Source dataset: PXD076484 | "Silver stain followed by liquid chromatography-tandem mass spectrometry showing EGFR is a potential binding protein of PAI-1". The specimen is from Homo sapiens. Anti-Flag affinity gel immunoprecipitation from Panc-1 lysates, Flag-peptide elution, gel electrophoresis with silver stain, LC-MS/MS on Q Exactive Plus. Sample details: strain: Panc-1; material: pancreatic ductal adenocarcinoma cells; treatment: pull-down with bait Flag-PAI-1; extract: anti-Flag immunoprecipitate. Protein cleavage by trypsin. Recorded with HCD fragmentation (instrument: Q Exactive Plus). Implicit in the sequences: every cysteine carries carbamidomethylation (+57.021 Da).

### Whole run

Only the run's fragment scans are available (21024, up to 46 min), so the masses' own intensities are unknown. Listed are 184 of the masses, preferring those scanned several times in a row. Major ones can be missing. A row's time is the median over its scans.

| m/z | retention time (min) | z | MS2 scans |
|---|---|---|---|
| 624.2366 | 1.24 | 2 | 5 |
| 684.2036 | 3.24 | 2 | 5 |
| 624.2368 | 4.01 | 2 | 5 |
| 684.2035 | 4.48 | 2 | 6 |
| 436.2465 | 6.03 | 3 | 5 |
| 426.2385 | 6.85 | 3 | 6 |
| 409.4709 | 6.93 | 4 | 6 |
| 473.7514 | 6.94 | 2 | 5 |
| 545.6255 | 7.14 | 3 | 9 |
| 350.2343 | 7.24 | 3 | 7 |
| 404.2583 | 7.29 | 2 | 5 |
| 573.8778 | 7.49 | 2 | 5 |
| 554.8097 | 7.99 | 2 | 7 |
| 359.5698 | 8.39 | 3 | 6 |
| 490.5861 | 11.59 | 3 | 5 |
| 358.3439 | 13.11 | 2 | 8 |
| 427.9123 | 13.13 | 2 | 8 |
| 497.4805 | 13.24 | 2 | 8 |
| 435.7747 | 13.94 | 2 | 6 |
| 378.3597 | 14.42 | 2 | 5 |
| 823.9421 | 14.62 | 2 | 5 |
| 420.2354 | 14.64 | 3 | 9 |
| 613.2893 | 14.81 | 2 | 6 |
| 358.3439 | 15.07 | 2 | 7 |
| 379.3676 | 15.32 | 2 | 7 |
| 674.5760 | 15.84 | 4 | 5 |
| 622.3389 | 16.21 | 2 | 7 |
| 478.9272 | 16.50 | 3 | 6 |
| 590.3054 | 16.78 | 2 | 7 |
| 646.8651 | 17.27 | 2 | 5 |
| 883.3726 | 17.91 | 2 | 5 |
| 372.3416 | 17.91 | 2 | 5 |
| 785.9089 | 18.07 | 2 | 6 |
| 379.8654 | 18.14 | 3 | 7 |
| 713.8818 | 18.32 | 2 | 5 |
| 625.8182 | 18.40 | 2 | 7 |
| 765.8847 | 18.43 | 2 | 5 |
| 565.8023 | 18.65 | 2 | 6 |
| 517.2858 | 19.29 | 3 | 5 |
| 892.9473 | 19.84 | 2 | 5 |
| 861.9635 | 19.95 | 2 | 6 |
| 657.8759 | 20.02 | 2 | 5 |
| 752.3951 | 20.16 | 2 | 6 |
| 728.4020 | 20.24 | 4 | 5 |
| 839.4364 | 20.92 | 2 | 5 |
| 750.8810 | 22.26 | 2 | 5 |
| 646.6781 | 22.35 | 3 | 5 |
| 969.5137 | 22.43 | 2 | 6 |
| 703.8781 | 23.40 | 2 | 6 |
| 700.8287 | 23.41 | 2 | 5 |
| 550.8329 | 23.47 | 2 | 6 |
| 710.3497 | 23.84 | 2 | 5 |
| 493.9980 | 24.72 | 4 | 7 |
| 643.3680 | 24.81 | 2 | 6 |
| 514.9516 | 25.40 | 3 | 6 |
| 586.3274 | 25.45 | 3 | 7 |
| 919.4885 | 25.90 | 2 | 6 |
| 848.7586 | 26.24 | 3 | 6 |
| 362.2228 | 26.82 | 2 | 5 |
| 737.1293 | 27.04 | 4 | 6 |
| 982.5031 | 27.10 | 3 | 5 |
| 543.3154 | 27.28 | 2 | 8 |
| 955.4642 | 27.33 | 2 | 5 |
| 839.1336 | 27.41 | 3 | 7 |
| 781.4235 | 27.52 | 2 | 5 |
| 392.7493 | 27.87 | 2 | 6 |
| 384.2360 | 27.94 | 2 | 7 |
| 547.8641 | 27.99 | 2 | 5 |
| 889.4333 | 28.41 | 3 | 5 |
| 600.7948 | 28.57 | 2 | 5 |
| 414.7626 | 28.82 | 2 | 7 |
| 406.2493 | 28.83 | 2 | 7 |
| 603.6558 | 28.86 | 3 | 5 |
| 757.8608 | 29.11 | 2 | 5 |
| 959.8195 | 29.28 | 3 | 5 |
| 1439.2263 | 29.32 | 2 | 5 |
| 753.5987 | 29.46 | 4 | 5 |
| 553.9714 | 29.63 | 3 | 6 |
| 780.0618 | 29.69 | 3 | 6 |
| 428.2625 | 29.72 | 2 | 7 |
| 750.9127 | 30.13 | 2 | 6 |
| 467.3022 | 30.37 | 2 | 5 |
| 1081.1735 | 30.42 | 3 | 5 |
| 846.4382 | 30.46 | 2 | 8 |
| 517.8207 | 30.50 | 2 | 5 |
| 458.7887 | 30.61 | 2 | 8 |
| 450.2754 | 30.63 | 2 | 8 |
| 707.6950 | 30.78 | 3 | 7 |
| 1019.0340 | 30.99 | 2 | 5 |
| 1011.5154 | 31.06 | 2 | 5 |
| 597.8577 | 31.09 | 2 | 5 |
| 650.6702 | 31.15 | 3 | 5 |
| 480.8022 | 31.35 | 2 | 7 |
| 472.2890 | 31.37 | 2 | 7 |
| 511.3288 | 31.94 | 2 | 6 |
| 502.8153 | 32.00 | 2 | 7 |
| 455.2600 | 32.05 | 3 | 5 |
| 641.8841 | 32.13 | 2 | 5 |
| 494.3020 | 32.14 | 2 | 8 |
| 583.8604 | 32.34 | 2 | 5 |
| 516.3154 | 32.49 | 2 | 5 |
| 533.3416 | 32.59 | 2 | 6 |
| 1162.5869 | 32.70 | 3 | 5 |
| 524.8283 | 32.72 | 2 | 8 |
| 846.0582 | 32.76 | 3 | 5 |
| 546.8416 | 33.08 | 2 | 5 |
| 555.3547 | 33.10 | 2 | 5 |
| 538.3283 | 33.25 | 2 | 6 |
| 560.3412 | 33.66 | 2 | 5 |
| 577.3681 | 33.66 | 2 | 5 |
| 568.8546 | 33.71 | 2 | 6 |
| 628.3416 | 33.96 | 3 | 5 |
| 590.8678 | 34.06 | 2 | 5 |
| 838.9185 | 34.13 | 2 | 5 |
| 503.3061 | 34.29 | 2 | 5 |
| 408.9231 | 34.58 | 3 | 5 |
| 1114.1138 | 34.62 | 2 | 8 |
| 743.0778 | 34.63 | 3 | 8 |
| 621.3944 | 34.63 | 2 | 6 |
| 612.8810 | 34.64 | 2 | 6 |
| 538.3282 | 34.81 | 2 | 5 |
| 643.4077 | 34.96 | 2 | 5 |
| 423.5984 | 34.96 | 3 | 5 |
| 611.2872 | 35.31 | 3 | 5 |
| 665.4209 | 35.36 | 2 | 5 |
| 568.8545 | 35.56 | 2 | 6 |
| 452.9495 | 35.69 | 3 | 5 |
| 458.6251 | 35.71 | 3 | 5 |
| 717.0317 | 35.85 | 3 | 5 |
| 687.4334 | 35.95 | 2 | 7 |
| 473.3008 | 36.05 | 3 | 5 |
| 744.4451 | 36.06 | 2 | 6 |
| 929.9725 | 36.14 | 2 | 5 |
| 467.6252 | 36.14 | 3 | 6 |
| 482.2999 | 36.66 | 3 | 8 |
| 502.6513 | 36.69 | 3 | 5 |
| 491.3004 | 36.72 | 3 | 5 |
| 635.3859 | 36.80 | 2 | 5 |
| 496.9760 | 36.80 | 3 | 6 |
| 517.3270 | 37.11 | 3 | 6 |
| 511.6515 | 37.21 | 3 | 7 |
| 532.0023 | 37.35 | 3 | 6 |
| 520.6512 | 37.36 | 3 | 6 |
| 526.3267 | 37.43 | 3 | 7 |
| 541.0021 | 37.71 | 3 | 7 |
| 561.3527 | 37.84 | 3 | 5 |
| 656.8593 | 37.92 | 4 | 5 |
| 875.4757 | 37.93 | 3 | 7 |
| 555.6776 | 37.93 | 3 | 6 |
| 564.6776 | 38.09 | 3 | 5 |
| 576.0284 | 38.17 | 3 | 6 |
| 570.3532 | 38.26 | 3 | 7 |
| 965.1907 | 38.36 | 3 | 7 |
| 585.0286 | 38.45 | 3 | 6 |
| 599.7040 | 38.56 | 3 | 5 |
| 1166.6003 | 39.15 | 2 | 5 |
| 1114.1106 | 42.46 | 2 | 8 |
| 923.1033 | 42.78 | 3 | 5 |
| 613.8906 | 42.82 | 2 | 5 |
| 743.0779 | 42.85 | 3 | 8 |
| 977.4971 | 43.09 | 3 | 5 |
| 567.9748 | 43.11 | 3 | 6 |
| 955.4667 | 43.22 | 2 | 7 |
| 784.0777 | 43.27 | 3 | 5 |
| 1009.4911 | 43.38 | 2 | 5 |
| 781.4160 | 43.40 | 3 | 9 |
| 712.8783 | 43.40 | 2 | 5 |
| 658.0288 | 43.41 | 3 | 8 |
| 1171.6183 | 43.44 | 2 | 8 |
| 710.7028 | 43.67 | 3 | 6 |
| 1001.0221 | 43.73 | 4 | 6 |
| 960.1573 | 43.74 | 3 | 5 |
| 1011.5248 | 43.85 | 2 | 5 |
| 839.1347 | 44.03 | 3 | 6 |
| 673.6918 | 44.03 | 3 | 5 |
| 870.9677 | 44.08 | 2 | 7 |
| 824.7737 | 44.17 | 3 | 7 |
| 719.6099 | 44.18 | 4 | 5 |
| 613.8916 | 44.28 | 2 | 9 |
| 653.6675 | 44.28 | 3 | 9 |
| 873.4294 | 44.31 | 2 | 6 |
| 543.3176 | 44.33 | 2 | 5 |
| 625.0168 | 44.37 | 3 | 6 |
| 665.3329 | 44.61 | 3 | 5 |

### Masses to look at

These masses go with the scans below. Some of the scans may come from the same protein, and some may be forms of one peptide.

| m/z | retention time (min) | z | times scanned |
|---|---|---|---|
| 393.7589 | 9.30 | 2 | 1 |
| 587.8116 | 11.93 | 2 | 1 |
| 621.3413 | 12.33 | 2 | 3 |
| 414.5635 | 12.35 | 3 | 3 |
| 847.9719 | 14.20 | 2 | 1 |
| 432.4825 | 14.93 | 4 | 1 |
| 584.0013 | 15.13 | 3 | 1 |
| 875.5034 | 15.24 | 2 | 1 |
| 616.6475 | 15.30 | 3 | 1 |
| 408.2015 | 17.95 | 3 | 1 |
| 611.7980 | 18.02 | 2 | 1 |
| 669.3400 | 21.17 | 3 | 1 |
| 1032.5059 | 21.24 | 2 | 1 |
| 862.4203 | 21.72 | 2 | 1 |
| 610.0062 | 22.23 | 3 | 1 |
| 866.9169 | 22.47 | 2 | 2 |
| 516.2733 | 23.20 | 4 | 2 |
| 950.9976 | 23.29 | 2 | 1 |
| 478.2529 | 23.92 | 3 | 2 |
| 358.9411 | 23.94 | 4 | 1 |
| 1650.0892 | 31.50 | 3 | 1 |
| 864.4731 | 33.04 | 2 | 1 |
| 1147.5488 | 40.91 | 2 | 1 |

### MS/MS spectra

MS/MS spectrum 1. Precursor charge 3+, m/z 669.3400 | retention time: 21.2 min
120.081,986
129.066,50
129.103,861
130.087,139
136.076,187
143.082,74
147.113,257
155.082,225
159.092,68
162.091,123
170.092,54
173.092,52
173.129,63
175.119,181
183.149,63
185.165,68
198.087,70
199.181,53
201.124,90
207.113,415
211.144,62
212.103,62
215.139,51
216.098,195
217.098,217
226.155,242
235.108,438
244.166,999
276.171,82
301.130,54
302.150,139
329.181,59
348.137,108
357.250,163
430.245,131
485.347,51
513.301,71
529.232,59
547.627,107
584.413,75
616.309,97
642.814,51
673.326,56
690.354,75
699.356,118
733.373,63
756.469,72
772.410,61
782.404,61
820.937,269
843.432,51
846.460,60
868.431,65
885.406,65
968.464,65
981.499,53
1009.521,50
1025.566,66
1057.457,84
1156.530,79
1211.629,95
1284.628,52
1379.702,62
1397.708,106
Fragment matches: y1 147.113, y2 244.166, y3 357.250, y4 485.347, y5 584.413, y7 756.469, y10 1025.566, y12 1211.629, y15^2 772.410, y16^2 820.937, y16^3 547.627, b2 235.108, y1-H2O 129.103, y1-NH3 130.087, y2-H2O 226.155, b2-H2O 217.098, b3-H2O 348.137, a2 207.113, int(PG) 155.082, int(LP-CO) 183.149, int(LP) 211.144, int(FK) 276.171, int(PGF) 302.150, int(PGFK) 430.245, int(PGFKGE) 616.309, imm(F) 120.081
Ranked matches:
  FSMPGFKGEGPDGDVKLPK | 99%
Protein: Neuroblast differentiation-associated protein AHNAK (AHNAK, Q09666)

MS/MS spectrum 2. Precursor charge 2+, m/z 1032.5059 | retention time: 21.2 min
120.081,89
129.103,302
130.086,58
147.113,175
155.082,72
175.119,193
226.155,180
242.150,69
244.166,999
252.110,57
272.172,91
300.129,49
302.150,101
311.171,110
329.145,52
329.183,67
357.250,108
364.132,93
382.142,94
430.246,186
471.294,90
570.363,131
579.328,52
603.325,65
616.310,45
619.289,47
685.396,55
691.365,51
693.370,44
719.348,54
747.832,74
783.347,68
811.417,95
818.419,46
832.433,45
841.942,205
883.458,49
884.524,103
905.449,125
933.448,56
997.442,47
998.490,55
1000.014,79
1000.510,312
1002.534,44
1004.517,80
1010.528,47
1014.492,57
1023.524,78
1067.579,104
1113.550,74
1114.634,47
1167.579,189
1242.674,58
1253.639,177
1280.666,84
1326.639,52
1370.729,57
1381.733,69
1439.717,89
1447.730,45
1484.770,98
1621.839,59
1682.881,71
Fragment matches: y1 147.113, y2 244.166, y3 357.250, y4 471.294, y5 570.363, y6 685.396, y10 1067.579, y12 1253.639, y13 1381.733, y13^2 691.365, y16 1682.881, y16^2 841.942, b3 382.142, b9 997.442, b14^2 747.832, y1-H2O 129.103, y1-NH3 130.086, y2-H2O 226.155, b3-H2O 364.132, b6-CH4SO 619.289, b9-CH4SO 933.448, p-CH4SO^2 1000.510, int(PG) 155.082, int(PGF) 302.150, int(DVN) 329.145, int(PGFK) 430.246, int(PGFKGE) 616.310, imm(F) 120.081
Ranked matches:
  FSM[+15.9949]PGFKGEGPEVDVNLPK | 99%
Protein: Neuroblast differentiation-associated protein AHNAK (AHNAK, Q09666)

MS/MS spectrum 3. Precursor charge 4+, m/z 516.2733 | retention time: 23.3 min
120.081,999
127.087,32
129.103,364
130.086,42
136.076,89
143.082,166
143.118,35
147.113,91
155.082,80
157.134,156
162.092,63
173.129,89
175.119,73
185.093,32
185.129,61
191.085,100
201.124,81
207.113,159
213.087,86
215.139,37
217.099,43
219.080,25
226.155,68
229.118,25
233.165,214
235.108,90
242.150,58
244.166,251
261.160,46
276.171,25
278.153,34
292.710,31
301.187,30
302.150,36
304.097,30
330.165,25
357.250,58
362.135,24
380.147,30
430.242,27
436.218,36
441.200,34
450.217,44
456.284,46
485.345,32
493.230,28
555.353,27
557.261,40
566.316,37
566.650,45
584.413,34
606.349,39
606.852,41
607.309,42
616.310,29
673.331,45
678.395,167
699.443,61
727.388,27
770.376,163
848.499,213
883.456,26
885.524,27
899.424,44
Fragment matches: y1 147.113, y2 244.166, y3 357.250, y4 485.345, y5 584.413, y5^2 292.710, y6 699.443, y16^3 566.316, b2 235.108, y1-H2O 129.103, y1-NH3 130.086, y2-H2O 226.155, b2-H2O 217.099, a2 207.113, int(PGF) 302.150, int(PGFK) 430.242, int(PEVD) 441.200, int(DVKL) 456.284, int(PGFKGE) 616.310, imm(F) 120.081, y16^3 isotope 566.650
Ranked matches:
  FSMPGFKGEGPEVDVKLPK | 90%
Protein: Neuroblast differentiation-associated protein AHNAK (AHNAK, Q09666)

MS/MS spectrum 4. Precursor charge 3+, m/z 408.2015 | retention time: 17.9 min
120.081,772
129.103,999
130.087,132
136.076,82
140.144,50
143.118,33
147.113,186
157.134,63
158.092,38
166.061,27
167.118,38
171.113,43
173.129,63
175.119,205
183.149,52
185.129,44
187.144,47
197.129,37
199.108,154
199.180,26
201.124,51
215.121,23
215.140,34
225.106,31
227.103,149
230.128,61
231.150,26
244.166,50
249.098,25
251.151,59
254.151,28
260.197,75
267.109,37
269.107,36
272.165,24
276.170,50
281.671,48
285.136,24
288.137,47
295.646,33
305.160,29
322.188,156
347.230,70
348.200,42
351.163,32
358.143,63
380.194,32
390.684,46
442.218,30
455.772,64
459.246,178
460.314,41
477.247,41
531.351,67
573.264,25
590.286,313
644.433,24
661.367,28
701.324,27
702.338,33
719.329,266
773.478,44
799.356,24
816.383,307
Fragment matches: y1 175.119, y2 322.188, y3 459.246, y3^2 230.128, y4 590.286, y4^2 295.646, y5 719.329, y6 816.383, b2 276.170, y1-NH3 158.092, y2-NH3 305.160, y3-NH3 442.218, y4-NH3 573.264, y5-H2O 701.324, y5-H2O^2 351.163, y6-NH3 799.356, int(PE-CO) 199.108, int(PE) 227.103, int(MH) 269.107, int(HF) 285.136, int(MPE) 358.143, imm(F) 120.081
Ranked matches:
  FKMPEMHFR | 99%
Protein: Neuroblast differentiation-associated protein AHNAK (AHNAK, Q09666)

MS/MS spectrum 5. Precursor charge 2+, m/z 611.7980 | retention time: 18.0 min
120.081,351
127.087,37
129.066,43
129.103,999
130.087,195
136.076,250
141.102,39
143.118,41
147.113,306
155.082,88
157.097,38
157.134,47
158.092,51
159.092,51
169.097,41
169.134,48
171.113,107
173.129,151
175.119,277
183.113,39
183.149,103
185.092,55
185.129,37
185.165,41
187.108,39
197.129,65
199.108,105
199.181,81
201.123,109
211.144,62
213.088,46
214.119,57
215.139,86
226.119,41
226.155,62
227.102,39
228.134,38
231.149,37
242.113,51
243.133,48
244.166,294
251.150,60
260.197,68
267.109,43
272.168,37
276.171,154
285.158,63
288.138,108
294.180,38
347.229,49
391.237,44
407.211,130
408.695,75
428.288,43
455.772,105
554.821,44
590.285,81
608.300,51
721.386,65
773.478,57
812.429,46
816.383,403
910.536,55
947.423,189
Same neutral mass as scan 4, in a different charge state and at about the same time. Recurring here: scan 4's b2, y1, y4 and y6.
Fragment matches: y1 175.119, y4 590.285, y6 816.383, y6^2 408.695, y7 947.423, b2 276.171, b3 407.211, y1-NH3 158.092, imm(F) 120.081
Ranked matches:
  FKMPEMHFR | 95%
Protein: Neuroblast differentiation-associated protein AHNAK (AHNAK, Q09666)

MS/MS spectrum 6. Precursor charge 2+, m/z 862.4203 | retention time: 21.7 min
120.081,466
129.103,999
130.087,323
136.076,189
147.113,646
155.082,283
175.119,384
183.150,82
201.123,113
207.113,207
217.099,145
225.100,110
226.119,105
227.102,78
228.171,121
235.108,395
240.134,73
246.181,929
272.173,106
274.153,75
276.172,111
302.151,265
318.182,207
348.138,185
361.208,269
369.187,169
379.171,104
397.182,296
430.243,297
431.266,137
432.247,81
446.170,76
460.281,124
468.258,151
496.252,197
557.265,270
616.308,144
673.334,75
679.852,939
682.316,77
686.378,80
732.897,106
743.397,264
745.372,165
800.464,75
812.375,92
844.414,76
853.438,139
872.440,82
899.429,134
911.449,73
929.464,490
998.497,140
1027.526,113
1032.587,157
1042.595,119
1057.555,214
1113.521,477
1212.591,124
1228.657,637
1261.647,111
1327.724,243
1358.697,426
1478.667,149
Against scan 3, the neutral mass is about 338.24 Da lighter. Recurring here: scan 3's b2 and y1. Moved by the same mass: that scan's y5 to 246.181 (y2 here), y6 to 361.208 (y3 here).
Fragment matches: y1 147.113, y2 246.181, y3 361.208, y4 460.281, y6 686.378, y7 743.397, y8 872.440, y9 929.464, y10 1057.555, y12 1261.647, y13 1358.697, y13^2 679.852, y14^2 745.372, b2 235.108, b13^2 682.316, b14 1478.667, y1-H2O 129.103, y1-NH3 130.087, y2-H2O 228.171, y9-H2O 911.449, b2-H2O 217.099, b3-H2O 348.138, a2 207.113, int(PG) 155.082, int(PE) 227.102, int(FK) 276.172, int(PGF) 302.151, int(PGFK) 430.243, int(PGFKGE) 616.308, imm(F) 120.081
Ranked matches:
  FSMPGFKGEGPEVDVK | 99%
Protein: Neuroblast differentiation-associated protein AHNAK (AHNAK, Q09666)

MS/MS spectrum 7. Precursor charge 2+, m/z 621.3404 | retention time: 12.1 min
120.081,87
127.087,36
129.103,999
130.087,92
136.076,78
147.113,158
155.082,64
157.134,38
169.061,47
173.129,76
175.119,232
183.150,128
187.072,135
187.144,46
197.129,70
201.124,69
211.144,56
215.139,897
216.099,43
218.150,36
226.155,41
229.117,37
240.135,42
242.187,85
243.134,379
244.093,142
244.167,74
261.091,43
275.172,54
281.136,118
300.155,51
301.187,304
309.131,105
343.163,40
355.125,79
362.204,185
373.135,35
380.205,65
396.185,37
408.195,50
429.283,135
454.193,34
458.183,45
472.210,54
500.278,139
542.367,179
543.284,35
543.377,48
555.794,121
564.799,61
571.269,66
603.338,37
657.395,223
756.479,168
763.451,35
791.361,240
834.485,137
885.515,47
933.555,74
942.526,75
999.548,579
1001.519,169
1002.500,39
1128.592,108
Fragment matches: y1 147.113, y2 244.167, y3 301.187, y4 429.283, y5 542.367, y6 657.395, y9 942.526, y10 999.548, y10^2 500.278, y11 1128.592, y11^2 564.799, b2 243.134, b3 300.155, y1-H2O 129.103, y1-NH3 130.087, y2-H2O 226.155, y11-H2O^2 555.794, a2 215.139, int(GP-CO) 127.087, int(GP) 155.082, int(EG-H2O) 169.061, int(EG) 187.072, int(EV-CO) 201.124, int(EV) 229.117, int(LK) 242.187, int(EGG) 244.093, int(GGEV) 343.163, int(EGGE) 373.135
Ranked matches:
  LEGGEVDLKGPK | 99%
Protein: Neuroblast differentiation-associated protein AHNAK (AHNAK, Q09666)

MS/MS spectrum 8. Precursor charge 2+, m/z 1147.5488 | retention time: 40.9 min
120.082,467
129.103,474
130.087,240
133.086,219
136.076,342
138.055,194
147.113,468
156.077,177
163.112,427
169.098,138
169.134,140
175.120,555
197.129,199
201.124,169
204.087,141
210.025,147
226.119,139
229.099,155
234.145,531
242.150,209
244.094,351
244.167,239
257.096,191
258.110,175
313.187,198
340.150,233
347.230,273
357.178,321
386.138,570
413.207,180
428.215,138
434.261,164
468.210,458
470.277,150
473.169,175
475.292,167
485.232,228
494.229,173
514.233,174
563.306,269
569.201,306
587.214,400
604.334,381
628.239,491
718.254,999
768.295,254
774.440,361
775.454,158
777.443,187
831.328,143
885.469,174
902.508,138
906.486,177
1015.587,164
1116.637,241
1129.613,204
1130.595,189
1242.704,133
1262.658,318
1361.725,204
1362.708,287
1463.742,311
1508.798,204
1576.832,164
Fragment matches: y1 147.113, y3 347.230, y4 434.261, y5 563.306, y7 777.443, y8 906.486, y11 1262.658, y12 1361.725, y13 1508.798, b3 340.150, b4 468.210, b5 628.239, y1-H2O 129.103, y1-NH3 130.087, y10-H2O 1130.595, b7-H2O 768.295, a2 197.129, int(LDQ) 357.178, imm(F) 120.082
Ranked matches:
  [-17.0265]-QLDQCSAFVNEIETIESSLK | 99%
Protein: Utrophin (UTRN, P46939)

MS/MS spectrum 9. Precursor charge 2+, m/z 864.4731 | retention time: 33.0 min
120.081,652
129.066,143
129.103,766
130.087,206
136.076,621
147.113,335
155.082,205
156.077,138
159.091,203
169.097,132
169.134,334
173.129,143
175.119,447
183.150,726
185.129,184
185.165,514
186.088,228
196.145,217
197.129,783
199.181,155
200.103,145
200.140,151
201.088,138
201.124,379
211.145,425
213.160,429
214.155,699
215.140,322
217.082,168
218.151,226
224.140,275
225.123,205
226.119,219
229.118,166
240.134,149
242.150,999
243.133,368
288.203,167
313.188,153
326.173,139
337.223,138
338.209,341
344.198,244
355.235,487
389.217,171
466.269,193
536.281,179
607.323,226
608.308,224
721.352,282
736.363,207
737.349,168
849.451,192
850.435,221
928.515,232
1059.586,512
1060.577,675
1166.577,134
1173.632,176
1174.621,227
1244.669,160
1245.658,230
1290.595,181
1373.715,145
Fragment matches: no assignments
Ranked matches: no peptide assigned

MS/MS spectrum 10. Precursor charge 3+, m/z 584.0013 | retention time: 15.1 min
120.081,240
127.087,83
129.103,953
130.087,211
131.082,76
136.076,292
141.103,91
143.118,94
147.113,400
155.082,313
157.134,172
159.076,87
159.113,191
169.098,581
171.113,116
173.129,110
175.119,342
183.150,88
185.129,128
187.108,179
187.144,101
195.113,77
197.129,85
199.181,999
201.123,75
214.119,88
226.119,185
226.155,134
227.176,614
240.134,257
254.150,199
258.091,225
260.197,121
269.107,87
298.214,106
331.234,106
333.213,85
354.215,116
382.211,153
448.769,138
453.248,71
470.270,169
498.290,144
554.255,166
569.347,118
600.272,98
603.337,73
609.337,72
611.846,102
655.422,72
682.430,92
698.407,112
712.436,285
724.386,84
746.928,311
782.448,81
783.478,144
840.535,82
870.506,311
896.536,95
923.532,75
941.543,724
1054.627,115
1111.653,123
Fragment matches: y1 147.113, y2 260.197, y3 331.234, y7 712.436, y8 840.535, y10 1054.627, y11 1111.653, y14^2 698.407, y15^2 746.928, y15^3 498.290, y16^2 782.448, b2 187.108, y1-H2O 129.103, y1-NH3 130.087, y12-NH3^2 611.846, b2-H2O 169.098, b3-H2O 240.134, a2 159.113, int(APG) 226.119, int(PGV) 254.150, int(PGVQ) 382.211, int(PGVQGD) 554.255
Ranked matches:
  VSAPGVQGDVKGPQVALK | 99%
Protein: Neuroblast differentiation-associated protein AHNAK (AHNAK, Q09666)
Another precursor seems to contribute: LLASTLVHSVK, 2+, precursor 584.36. Ions: b2 227.176, b3 298.214, y3 333.213, y4 470.270, y6 682.430, y7 783.478, y8 870.506, y9 941.543

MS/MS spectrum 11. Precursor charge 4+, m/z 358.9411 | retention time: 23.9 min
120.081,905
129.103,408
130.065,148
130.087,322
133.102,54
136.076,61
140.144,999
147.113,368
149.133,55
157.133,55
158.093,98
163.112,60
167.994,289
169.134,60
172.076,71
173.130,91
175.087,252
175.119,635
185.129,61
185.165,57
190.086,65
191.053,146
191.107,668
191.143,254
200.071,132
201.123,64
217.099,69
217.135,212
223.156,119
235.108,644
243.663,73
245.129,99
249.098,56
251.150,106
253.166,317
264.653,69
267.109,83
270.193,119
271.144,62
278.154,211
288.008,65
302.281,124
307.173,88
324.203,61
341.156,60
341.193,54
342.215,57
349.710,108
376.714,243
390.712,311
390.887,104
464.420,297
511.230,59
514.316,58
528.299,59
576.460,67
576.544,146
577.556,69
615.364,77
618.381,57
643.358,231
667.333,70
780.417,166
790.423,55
Fragment matches: y1 147.113, y2 278.154, y4 528.299, y4^2 264.653, y9^3 390.887, y1-H2O 129.103, y1-NH3 130.087, a2 235.108, int(PFEH) 511.230, int(FLRP) 514.316, imm(F) 120.081
Ranked matches:
  DFLRPFEHIMK | 90%
Protein: Brefeldin A-inhibited guanine nucleotide-exchange protein 1 (ARFGEF1, Q9Y6D6) (or a close relative)

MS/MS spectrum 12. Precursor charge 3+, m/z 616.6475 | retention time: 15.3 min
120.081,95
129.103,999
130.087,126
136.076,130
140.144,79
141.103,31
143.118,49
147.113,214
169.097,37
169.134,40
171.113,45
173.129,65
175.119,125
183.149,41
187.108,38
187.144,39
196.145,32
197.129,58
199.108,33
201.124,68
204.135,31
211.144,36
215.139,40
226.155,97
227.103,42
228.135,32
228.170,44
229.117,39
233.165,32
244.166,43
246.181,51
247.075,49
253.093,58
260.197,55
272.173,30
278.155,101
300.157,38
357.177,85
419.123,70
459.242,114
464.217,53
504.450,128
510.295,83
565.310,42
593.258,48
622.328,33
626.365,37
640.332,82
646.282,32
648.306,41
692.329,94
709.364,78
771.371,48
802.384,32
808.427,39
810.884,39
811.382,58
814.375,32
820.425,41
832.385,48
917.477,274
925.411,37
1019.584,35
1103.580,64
Fragment matches: y1 147.113, y2 278.155, y4 464.217, y5 593.258, y6 692.329, y7 820.425, y8 917.477, y8^2 459.242, y10 1103.580, y15^2 810.884, b2 228.170, b6 646.282, b8 832.385, y1-H2O 129.103, y1-NH3 130.087, b2-NH3 211.144, b8-H2O 814.375, int(GDMD) 419.123, int(PKVEGE) 640.332, y15^2 isotope 811.382
Ranked matches:
  VKGDMDVSVPKVEGEMK | 99%
Protein: Neuroblast differentiation-associated protein AHNAK (AHNAK, Q09666)
Another precursor seems to contribute: DHPALNYNIVSGPPSHK, 3+, precursor 615.98. Ions: b2 253.093, y5 565.310, y6 622.328, b6 648.306, y7 709.364, y8 808.427, b8 925.411

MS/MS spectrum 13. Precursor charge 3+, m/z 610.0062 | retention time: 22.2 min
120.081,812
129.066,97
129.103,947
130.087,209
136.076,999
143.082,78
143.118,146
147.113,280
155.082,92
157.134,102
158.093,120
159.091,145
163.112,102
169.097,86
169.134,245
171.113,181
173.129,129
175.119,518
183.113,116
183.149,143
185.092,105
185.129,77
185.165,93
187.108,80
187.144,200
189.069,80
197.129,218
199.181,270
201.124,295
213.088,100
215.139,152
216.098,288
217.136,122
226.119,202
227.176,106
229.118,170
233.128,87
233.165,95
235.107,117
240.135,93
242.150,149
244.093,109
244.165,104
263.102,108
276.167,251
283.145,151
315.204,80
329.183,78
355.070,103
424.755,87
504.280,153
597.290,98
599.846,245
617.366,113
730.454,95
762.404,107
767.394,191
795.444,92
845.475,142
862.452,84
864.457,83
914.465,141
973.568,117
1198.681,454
Fragment matches: y1 175.119, y4 504.280, y5 617.366, y6 730.454, y7 845.475, y8 973.568, y10 1198.681, y10^2 599.846, b2 171.113, y1-NH3 158.093, a2 143.118
Ranked matches:
  LGMSQIPQKDLLETVR | 99%
Protein: Utrophin (UTRN, P46939)

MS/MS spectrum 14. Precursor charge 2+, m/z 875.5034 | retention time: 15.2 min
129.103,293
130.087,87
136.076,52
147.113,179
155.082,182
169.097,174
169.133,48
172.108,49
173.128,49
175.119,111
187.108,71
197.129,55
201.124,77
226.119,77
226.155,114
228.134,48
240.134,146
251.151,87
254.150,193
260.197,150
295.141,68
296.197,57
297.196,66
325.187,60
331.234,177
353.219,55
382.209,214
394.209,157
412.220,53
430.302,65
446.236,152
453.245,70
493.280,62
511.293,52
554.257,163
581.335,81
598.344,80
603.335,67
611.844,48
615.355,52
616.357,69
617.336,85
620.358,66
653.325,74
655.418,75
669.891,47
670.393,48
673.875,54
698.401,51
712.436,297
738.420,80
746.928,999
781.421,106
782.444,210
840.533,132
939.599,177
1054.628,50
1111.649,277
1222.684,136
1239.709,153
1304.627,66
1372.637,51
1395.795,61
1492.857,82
The same neutral mass as scan 10, in a different charge state and at about the same time. The peaks in common include scan 10's y3, y7, y8, y10, y11, y14^2, y15^2 and y16^2.
Fragment matches: y1 147.113, y2 260.197, y3 331.234, y4 430.302, y6 655.418, y7 712.436, y8 840.533, y9 939.599, y10 1054.628, y11 1111.649, y12 1239.709, y12^2 620.358, y13^2 669.891, y14 1395.795, y14^2 698.401, y15 1492.857, y15^2 746.928, y16^2 782.444, b2 187.108, b5 412.220, b6 511.293, y1-H2O 129.103, y1-NH3 130.087, y12-NH3 1222.684, y12-NH3^2 611.844, y15-NH3^2 738.420, b2-H2O 169.097, b3-H2O 240.134, b5-H2O 394.209, b6-H2O 493.280, int(PG) 155.082, int(PQ) 226.119, int(VQ) 228.134, int(PGV) 254.150, int(PQV) 325.187, int(PGVQ) 382.209, int(PGVQGD) 554.257, y13^2 isotope 670.393
Ranked matches:
  VSAPGVQGDVKGPQVALK | 90%
Protein: Neuroblast differentiation-associated protein AHNAK (AHNAK, Q09666)

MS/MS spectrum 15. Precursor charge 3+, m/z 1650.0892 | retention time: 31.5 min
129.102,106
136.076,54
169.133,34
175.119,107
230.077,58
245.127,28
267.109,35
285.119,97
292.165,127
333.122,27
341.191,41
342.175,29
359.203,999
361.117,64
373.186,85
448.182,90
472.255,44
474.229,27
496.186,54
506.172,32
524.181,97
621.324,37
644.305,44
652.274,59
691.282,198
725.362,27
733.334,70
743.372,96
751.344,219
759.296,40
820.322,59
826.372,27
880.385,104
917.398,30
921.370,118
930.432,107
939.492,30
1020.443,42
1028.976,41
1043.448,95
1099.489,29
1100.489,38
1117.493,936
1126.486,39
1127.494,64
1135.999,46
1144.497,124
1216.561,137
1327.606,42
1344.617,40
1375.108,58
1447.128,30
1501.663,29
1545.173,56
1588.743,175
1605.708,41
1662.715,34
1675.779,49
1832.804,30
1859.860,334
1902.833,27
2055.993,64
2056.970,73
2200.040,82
Fragment matches: no assignments
Ranked matches: unassigned

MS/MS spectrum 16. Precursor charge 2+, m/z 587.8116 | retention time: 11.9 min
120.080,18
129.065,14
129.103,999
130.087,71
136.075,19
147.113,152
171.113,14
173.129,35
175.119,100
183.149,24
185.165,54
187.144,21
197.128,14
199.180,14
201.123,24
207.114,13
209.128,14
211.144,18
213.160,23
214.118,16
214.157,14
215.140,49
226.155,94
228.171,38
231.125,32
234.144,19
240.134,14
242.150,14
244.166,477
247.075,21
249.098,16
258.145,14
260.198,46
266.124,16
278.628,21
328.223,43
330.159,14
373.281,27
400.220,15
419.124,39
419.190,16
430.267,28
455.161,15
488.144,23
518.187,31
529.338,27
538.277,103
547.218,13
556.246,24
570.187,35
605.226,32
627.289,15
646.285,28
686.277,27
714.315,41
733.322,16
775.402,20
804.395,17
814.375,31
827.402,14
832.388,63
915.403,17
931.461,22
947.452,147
Relative to scan 12, the neutral mass is about 673.31 Da lighter. The peaks in common include scan 12's b2, b6, b8 and y1. Moved by the same mass: that scan's y8 to 244.166 (y2 here), y10 to 430.267 (y4 here).
Fragment matches: y1 147.113, y2 244.166, y4 430.267, y5 529.338, y7 775.402, y9 947.452, y10^2 538.277, b2 228.171, b4 400.220, b6 646.285, b8 832.388, b9 931.461, y1-H2O 129.103, y1-NH3 130.087, y2-H2O 226.155, b2-NH3 211.144, b8-H2O 814.375, a8 804.395, int(GDMD) 419.124
Ranked matches:
  VKGDMDVSVPK | 99%
Protein: Neuroblast differentiation-associated protein AHNAK (AHNAK, Q09666)
Another precursor seems to contribute: KHQLLEADISAHEDR, 3+, precursor 587.97. Ions: y1 175.119, y3 419.190, y4 556.246, y5 627.289, y6 714.315, y7 827.402

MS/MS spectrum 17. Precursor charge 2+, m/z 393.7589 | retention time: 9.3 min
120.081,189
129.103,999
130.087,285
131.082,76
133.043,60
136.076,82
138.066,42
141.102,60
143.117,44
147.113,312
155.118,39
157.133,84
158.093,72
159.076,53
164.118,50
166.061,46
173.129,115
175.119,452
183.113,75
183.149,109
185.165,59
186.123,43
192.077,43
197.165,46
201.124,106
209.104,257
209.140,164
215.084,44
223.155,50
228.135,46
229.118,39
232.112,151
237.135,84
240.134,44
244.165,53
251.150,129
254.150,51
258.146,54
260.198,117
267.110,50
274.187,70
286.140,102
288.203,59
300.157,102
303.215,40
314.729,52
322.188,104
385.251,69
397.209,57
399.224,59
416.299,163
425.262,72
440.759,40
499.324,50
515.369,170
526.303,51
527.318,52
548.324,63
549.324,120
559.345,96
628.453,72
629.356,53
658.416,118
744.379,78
Fragment matches: y1 147.113, y2 260.198, y5 559.345, y6 658.416, b5 527.318, y1-H2O 129.103, y1-NH3 130.087, b4-NH3 397.209, a5 499.324
Ranked matches:
  KVDALLK | 95%
Protein: CAP-Gly domain-containing linker protein 2 (CLIP2, Q9UDT6)

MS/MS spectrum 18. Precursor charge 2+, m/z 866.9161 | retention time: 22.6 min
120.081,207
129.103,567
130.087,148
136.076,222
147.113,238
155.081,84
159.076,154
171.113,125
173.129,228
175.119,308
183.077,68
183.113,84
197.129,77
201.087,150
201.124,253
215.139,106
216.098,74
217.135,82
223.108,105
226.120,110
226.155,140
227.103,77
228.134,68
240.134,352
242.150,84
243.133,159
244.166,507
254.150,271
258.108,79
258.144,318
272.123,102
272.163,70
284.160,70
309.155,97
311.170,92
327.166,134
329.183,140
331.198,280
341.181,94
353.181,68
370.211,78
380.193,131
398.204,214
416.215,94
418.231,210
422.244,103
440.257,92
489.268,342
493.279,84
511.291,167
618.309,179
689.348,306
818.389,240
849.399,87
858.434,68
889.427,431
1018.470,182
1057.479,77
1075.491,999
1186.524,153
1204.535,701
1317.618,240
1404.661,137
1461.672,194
Fragment matches: y1 147.113, y2 244.166, y3 331.198, y4 418.231, y5 489.268, y6 618.309, y7 689.348, y8 818.389, y9 889.427, y10 1018.470, y11 1075.491, y12 1204.535, y13 1317.618, y14 1404.661, y15 1461.672, b2 159.076, b3 272.163, b4 329.183, b5 416.215, y1-H2O 129.103, y1-NH3 130.087, y2-H2O 226.155, y11-H2O 1057.479, y12-H2O 1186.524, b3-H2O 254.150, b4-H2O 311.170, b5-H2O 398.204, b6-H2O 511.291, int(LG) 171.113, int(SL-CO) 173.129, int(EA-H2O) 183.077, int(SL-H2O) 183.113, int(EA) 201.087, int(SL) 201.124, int(LE-CO) 215.139, int(SLG-H2O) 240.134, int(LE) 243.133, int(GEA) 258.108, int(SLG) 258.144, int(AEA) 272.123
Ranked matches:
  ASLGSLEGEAEAEASSPK | 99%
Protein: Neuroblast differentiation-associated protein AHNAK (AHNAK, Q09666)

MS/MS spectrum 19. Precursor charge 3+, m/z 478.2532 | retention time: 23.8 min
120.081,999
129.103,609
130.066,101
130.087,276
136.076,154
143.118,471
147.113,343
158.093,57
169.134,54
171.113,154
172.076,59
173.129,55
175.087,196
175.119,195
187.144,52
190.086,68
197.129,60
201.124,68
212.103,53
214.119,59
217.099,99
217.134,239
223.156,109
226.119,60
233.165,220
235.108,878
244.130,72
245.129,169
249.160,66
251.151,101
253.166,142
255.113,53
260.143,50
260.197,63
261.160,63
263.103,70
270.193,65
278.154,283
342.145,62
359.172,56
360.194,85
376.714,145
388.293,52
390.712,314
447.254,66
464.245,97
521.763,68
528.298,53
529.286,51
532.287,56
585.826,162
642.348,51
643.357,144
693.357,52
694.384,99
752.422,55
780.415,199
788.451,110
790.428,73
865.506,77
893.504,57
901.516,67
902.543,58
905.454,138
The same neutral mass as scan 11, at another charge and at about the same time. Shared peaks include scan 11's y1, y2 and y4.
Fragment matches: y1 147.113, y2 278.154, y4 528.298, y8^2 529.286, y9^2 585.826, b2 263.103, b4 532.287, b7 905.454, b8^2 521.763, y1-H2O 129.103, y1-NH3 130.087, y2-H2O 260.143, a2 235.108, imm(F) 120.081
Ranked matches:
  DFLRPFEHIMK | 99%
Protein: Brefeldin A-inhibited guanine nucleotide-exchange protein 1 (ARFGEF1, Q9Y6D6) (or a close relative)

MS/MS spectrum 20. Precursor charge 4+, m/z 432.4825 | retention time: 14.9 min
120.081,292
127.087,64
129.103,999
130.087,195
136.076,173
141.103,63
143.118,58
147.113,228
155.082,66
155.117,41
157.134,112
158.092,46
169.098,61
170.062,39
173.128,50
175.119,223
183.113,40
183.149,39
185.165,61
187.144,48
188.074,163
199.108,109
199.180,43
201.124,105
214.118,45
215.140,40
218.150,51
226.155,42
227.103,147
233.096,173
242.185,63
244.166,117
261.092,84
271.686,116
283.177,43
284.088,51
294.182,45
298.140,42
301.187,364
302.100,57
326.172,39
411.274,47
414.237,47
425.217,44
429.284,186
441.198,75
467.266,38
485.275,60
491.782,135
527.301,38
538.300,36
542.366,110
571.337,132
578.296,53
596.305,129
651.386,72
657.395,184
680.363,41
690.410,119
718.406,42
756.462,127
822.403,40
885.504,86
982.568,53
Fragment matches: y1 147.113, y2 244.166, y3 301.187, y4 429.284, y5 542.366, y5^2 271.686, y6 657.395, y7 756.462, y8 885.504, y9^2 491.782, y10^2 527.301, b2 261.092, y1-H2O 129.103, y1-NH3 130.087, y2-H2O 226.155, y3-H2O 283.177, y4-H2O 411.274, a2 233.096, int(EGD-H2O) 284.088, int(APE) 298.140, int(EGD) 302.100, int(PEV) 326.172, int(GDLK) 414.237, int(PEVD) 441.198
Ranked matches:
  MEGDLKAPEVDIKGPK | 99%
Protein: Neuroblast differentiation-associated protein AHNAK (AHNAK, Q09666)

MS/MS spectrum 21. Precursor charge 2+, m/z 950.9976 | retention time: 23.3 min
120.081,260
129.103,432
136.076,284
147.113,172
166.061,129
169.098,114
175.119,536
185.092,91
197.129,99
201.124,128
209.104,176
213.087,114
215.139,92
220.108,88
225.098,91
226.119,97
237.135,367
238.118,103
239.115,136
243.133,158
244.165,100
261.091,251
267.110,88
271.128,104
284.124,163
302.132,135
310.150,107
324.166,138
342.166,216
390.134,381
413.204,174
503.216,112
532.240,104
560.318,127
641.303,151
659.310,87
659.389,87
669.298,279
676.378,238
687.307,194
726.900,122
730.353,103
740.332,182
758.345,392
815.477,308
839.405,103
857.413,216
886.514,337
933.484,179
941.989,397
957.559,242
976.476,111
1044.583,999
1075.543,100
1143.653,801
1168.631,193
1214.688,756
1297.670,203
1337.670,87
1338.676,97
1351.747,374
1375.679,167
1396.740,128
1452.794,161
Fragment matches: y1 175.119, y5 560.318, y6 659.389, y8 815.477, y9 886.514, y10 957.559, y11 1044.583, y12 1143.653, y13 1214.688, y14 1351.747, y14^2 676.378, y15 1452.794, y15^2 726.900, b3 302.132, b6 687.307, b7 758.345, b8 857.413, b2-H2O 213.087, b3-H2O 284.124, b5-H2O 532.240, b6-H2O 669.298, b7-H2O 740.332, b8-H2O 839.405, a7 730.353, p-H2O^2 941.989, int(IS) 201.124, int(HA) 209.104, int(TH) 239.115, int(THA) 310.150, imm(F) 120.081
Ranked matches:
  ETAFTHAVSAAGVVNAISR | 99%
Protein: Protein Wnt-5b (WNT5B, Q9H1J7)

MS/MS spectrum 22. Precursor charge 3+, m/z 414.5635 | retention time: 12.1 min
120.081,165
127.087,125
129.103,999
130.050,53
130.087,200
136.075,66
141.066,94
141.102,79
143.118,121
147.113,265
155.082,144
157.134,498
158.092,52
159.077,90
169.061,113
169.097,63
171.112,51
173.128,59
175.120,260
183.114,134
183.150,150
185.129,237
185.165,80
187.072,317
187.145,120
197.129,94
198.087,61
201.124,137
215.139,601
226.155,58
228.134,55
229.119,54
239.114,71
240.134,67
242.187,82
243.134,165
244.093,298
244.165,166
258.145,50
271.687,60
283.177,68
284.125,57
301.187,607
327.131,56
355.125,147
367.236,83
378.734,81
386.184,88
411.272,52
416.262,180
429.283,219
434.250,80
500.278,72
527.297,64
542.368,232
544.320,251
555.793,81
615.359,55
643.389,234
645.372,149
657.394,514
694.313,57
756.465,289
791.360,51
Same neutral mass as scan 7, in a different charge state and at about the same time. Shared peaks include scan 7's b2, y1, y2, y3, y4, y5, y6 and y10^2.
Fragment matches: y1 147.113, y2 244.165, y3 301.187, y4 429.283, y5 542.368, y5^2 271.687, y6 657.394, y7 756.465, y7^2 378.734, y10^2 500.278, b2 243.134, y1-H2O 129.103, y1-NH3 130.087, y2-H2O 226.155, y3-H2O 283.177, y4-H2O 411.272, y8-H2O^2 434.250, y11-H2O^2 555.793, a2 215.139, int(EGG) 244.093
Ranked matches:
  LEGGEVDLKGPK | 99%
Protein: Neuroblast differentiation-associated protein AHNAK (AHNAK, Q09666)

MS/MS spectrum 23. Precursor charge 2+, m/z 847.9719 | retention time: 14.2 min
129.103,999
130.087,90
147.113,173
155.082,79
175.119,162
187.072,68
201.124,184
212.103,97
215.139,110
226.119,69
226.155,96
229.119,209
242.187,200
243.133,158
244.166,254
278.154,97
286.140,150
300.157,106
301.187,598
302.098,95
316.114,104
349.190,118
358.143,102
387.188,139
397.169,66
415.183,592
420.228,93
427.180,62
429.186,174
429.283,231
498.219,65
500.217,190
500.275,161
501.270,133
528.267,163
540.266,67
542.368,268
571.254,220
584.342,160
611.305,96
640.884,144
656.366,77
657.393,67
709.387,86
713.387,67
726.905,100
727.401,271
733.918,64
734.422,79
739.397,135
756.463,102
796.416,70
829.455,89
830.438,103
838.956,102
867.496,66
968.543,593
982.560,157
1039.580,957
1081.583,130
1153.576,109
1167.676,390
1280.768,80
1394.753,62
Fragment matches: no assignments
Ranked matches: no confident match

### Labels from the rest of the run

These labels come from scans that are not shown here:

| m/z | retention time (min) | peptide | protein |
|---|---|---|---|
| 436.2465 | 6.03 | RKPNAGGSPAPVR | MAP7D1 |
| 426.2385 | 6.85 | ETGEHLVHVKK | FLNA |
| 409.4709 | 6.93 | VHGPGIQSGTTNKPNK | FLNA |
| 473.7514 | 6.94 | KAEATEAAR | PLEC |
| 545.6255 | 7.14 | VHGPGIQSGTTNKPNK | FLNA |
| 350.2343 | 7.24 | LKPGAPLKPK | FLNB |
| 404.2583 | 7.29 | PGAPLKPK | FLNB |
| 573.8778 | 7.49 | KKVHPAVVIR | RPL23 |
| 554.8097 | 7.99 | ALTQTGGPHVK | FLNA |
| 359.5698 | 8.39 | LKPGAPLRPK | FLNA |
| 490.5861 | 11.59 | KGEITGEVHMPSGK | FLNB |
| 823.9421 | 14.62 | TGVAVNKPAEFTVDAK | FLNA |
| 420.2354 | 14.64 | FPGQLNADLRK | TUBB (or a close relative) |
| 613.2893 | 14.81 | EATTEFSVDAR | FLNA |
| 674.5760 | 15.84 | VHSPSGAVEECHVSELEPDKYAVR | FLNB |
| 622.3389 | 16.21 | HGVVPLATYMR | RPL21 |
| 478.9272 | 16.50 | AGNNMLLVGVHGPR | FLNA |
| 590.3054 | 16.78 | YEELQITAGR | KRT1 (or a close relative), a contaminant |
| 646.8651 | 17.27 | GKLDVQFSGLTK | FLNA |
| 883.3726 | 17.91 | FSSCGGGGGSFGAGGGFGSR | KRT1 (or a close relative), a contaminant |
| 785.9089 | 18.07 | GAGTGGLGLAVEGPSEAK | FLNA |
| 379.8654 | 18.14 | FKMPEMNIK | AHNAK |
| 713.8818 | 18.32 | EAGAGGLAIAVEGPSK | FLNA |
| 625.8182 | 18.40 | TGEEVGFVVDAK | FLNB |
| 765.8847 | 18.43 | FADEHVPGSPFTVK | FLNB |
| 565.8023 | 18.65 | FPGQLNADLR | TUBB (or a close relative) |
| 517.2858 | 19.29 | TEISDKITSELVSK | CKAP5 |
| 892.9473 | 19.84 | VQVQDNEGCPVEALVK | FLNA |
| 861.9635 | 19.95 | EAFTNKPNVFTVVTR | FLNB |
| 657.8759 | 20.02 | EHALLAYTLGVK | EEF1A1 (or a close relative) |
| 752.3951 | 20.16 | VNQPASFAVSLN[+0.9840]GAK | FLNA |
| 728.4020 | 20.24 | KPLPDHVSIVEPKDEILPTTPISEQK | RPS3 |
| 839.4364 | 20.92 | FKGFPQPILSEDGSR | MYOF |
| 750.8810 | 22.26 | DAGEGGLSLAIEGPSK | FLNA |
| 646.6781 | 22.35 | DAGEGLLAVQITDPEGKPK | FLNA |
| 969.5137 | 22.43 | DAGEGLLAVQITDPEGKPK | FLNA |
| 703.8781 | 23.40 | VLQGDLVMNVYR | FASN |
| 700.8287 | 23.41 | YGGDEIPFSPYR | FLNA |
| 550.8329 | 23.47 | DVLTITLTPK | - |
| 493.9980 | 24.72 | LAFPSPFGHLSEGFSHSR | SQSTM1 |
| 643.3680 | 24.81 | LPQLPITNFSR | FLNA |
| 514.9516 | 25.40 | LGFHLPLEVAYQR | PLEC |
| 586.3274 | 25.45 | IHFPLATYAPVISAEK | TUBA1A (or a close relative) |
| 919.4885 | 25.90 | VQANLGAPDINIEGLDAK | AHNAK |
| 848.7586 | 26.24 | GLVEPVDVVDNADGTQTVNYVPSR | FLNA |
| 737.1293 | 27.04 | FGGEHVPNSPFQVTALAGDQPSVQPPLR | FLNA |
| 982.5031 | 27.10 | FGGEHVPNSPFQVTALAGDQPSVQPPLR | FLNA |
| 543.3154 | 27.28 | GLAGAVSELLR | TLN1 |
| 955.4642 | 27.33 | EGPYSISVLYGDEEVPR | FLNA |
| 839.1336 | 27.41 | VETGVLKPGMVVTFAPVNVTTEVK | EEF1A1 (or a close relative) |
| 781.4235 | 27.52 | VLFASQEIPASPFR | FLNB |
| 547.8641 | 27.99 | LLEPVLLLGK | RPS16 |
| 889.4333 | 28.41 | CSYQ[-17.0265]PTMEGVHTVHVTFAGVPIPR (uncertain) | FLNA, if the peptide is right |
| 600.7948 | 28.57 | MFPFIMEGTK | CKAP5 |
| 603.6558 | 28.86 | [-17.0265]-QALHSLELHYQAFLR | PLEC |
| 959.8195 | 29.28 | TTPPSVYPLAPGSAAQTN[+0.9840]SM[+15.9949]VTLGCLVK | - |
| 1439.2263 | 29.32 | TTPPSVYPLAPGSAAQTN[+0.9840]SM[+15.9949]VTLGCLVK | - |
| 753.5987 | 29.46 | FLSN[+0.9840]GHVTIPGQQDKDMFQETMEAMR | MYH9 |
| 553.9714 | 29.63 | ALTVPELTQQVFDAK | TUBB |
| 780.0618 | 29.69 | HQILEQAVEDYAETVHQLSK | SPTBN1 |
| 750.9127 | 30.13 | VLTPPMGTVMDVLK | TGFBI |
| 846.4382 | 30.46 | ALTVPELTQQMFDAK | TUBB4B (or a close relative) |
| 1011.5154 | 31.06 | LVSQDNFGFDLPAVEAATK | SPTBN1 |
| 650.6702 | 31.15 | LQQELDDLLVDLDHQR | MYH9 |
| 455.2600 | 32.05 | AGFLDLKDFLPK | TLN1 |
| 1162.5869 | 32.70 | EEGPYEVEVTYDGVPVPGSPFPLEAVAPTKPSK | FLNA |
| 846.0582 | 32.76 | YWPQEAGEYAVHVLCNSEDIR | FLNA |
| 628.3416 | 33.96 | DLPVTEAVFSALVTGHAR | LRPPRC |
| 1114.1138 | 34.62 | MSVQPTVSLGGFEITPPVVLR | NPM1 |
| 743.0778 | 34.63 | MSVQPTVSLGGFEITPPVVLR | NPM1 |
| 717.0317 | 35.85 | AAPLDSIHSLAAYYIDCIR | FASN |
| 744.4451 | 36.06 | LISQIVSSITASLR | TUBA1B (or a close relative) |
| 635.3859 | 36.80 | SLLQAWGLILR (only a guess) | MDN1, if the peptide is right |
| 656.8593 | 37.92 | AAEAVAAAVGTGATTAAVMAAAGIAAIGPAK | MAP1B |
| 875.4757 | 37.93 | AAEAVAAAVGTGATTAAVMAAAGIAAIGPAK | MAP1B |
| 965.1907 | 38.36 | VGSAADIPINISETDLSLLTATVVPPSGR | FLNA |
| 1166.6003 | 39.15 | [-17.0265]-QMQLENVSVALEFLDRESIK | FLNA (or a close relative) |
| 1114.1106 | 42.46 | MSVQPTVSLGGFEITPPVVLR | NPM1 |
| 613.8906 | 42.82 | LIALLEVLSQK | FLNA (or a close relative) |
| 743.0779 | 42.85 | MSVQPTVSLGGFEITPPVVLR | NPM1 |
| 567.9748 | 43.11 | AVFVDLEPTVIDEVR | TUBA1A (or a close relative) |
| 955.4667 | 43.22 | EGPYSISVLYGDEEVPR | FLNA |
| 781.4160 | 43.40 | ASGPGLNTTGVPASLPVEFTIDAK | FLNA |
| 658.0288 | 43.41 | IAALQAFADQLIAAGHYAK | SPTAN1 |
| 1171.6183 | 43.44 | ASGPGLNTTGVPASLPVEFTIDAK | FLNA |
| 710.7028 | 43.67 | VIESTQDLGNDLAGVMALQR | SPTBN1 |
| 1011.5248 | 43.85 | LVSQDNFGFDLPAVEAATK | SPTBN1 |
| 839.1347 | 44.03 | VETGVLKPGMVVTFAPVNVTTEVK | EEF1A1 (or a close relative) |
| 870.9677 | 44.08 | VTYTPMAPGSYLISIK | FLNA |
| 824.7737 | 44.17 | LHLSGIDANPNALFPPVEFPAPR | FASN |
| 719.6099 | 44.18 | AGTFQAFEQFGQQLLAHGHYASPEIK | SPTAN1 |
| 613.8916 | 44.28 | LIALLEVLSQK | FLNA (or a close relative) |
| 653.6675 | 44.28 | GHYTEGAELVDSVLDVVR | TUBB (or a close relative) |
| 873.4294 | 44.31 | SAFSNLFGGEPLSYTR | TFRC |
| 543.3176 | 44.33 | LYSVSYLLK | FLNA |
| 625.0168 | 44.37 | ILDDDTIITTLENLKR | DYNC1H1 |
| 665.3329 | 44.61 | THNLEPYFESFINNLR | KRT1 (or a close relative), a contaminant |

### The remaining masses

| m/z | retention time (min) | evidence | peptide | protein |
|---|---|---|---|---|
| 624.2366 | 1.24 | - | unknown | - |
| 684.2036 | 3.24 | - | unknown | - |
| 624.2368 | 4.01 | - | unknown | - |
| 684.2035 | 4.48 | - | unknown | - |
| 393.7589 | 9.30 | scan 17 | KVDALLK | CLIP2 |
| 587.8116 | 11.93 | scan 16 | VKGDMDVSVPK | AHNAK |
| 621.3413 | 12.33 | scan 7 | LEGGEVDLKGPK | AHNAK |
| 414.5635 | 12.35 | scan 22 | LEGGEVDLKGPK | AHNAK |
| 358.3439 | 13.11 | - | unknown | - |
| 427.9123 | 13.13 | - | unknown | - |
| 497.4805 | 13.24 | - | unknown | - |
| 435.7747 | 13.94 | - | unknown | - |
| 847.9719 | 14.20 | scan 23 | unknown | - |
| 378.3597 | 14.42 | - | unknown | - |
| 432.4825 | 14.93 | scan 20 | MEGDLKAPEVDIKGPK | AHNAK |
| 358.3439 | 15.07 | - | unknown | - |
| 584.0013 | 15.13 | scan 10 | VSAPGVQGDVKGPQVALK | AHNAK |
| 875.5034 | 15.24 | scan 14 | VSAPGVQGDVKGPQVALK | AHNAK |
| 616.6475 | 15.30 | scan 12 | VKGDMDVSVPKVEGEMK | AHNAK |
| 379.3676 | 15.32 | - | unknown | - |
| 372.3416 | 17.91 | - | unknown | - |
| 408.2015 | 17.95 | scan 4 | FKMPEMHFR | AHNAK |
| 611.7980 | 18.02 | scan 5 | FKMPEMHFR | AHNAK |
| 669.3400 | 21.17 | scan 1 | FSMPGFKGEGPDGDVKLPK | AHNAK |
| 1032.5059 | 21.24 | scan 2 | FSM[+15.9949]PGFKGEGPEVDVNLPK | AHNAK |
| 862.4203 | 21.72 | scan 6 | FSMPGFKGEGPEVDVK | AHNAK |
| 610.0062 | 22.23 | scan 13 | LGMSQIPQKDLLETVR | UTRN |
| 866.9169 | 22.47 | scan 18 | ASLGSLEGEAEAEASSPK | AHNAK |
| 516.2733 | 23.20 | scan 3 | FSMPGFKGEGPEVDVKLPK | AHNAK |
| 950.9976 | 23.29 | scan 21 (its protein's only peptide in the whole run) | ETAFTHAVSAAGVVNAISR | WNT5B (rests on one peptide) |
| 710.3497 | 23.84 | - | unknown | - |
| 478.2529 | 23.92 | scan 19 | DFLRPFEHIMK | ARFGEF1 (or a close relative) |
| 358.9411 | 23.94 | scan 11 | DFLRPFEHIMK | ARFGEF1 (or a close relative) |
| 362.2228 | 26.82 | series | likely an ethoxylated polymer, one of a series with steps of C2H4O | - |
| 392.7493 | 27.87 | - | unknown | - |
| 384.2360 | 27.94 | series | likely an ethoxylated polymer, one of a series with steps of C2H4O | - |
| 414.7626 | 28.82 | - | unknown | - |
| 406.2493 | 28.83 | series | likely an ethoxylated polymer, one of a series with steps of C2H4O | - |
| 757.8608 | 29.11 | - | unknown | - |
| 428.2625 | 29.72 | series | likely an ethoxylated polymer, one of a series with steps of C2H4O | - |
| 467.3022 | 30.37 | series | likely an ethoxylated polymer, one of a series with steps of C2H4O | - |
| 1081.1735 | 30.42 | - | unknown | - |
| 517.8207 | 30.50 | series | likely an ethoxylated polymer, one of a series with steps of C2H4O | - |
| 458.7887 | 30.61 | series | likely an ethoxylated polymer, one of a series with steps of C2H4O | - |
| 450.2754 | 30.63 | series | likely an ethoxylated polymer, one of a series with steps of C2H4O | - |
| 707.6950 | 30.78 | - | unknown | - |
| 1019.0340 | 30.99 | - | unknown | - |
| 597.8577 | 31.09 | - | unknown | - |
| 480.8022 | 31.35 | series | likely an ethoxylated polymer, one of a series with steps of C2H4O | - |
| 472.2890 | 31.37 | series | likely an ethoxylated polymer, one of a series with steps of C2H4O | - |
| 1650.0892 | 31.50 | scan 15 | unknown | - |
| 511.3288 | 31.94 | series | likely an ethoxylated polymer, one of a series with steps of C2H4O | - |
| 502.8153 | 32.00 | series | likely an ethoxylated polymer, one of a series with steps of C2H4O | - |
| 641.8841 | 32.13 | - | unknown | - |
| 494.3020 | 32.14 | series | likely an ethoxylated polymer, one of a series with steps of C2H4O | - |
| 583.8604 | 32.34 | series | likely an ethoxylated polymer, one of a series with steps of C2H4O | - |
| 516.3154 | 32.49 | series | likely an ethoxylated polymer, one of a series with steps of C2H4O | - |
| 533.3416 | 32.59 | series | likely an ethoxylated polymer, one of a series with steps of C2H4O | - |
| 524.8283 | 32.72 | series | likely an ethoxylated polymer, one of a series with steps of C2H4O | - |
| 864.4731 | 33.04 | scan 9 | unknown | - |
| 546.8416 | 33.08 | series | likely an ethoxylated polymer, one of a series with steps of C2H4O | - |
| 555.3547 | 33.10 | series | likely an ethoxylated polymer, one of a series with steps of C2H4O | - |
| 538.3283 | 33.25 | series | likely an ethoxylated polymer, one of a series with steps of C2H4O | - |
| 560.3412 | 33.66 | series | likely an ethoxylated polymer, one of a series with steps of C2H4O | - |
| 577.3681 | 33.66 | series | likely an ethoxylated polymer, one of a series with steps of C2H4O | - |
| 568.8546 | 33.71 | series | likely an ethoxylated polymer, one of a series with steps of C2H4O | - |
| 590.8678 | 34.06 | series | likely an ethoxylated polymer, one of a series with steps of C2H4O | - |
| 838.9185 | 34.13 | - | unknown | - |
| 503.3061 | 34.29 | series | likely an ethoxylated polymer, one of a series with steps of C2H4O | - |
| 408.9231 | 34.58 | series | likely an ethoxylated polymer, one of a series with steps of C2H4O | - |
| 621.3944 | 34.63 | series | likely an ethoxylated polymer, one of a series with steps of C2H4O | - |
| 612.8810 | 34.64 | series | likely an ethoxylated polymer, one of a series with steps of C2H4O | - |
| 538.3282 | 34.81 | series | likely an ethoxylated polymer, one of a series with steps of C2H4O | - |
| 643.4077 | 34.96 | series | likely an ethoxylated polymer, one of a series with steps of C2H4O | - |
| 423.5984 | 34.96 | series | likely an ethoxylated polymer, one of a series with steps of C2H4O | - |
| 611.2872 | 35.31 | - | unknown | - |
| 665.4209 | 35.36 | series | likely an ethoxylated polymer, one of a series with steps of C2H4O | - |
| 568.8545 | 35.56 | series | likely an ethoxylated polymer, one of a series with steps of C2H4O | - |
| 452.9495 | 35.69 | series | likely an ethoxylated polymer, one of a series with steps of C2H4O | - |
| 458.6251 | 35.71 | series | likely an ethoxylated polymer, one of a series with steps of C2H4O | - |
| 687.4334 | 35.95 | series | likely an ethoxylated polymer, one of a series with steps of C2H4O | - |
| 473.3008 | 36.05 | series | likely an ethoxylated polymer, one of a series with steps of C2H4O | - |
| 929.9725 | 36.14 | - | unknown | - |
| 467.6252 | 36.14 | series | likely an ethoxylated polymer, one of a series with steps of C2H4O | - |
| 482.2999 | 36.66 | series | likely an ethoxylated polymer, one of a series with steps of C2H4O | - |
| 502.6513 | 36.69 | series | likely an ethoxylated polymer, one of a series with steps of C2H4O | - |
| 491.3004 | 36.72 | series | likely an ethoxylated polymer, one of a series with steps of C2H4O | - |
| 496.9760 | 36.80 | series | likely an ethoxylated polymer, one of a series with steps of C2H4O | - |
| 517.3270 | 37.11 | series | likely an ethoxylated polymer, one of a series with steps of C2H4O | - |
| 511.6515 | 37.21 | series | likely an ethoxylated polymer, one of a series with steps of C2H4O | - |
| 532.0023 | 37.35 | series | likely an ethoxylated polymer, one of a series with steps of C2H4O | - |
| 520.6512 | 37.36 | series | likely an ethoxylated polymer, one of a series with steps of C2H4O | - |
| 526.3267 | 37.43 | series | likely an ethoxylated polymer, one of a series with steps of C2H4O | - |
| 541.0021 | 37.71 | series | likely an ethoxylated polymer, one of a series with steps of C2H4O | - |
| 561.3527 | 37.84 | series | likely an ethoxylated polymer, one of a series with steps of C2H4O | - |
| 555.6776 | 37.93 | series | likely an ethoxylated polymer, one of a series with steps of C2H4O | - |
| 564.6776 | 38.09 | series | likely an ethoxylated polymer, one of a series with steps of C2H4O | - |
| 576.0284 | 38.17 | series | likely an ethoxylated polymer, one of a series with steps of C2H4O | - |
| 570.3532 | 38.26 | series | likely an ethoxylated polymer, one of a series with steps of C2H4O | - |
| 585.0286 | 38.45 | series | likely an ethoxylated polymer, one of a series with steps of C2H4O | - |
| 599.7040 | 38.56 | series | likely an ethoxylated polymer, one of a series with steps of C2H4O | - |
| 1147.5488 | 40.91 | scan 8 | [-17.0265]-QLDQCSAFVNEIETIESSLK | UTRN |
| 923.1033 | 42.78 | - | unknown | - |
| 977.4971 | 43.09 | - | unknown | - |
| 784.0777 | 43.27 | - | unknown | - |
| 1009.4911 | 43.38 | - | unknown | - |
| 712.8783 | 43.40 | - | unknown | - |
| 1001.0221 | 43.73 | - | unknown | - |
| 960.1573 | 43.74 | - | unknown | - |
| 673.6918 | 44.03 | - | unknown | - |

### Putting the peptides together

- Scans 1, 2, 3, 4, 5, 6, 7, 10, 12, 14, 16, 18, 20 and 22: 11 peptides of Neuroblast differentiation-associated protein AHNAK (AHNAK, Q09666). These scans cover residues 520-537, 1055-1063, 1390-1408, 1667-1683, 2251-2269, 2646-2664, 4026-4041, 4937-4948 and 5748-5765 of its 5890 residues.
- Scans 8 and 13: 2 peptides of Utrophin (UTRN, P46939). These scans cover residues 642-657 and 1055-1074 of its 3433 residues.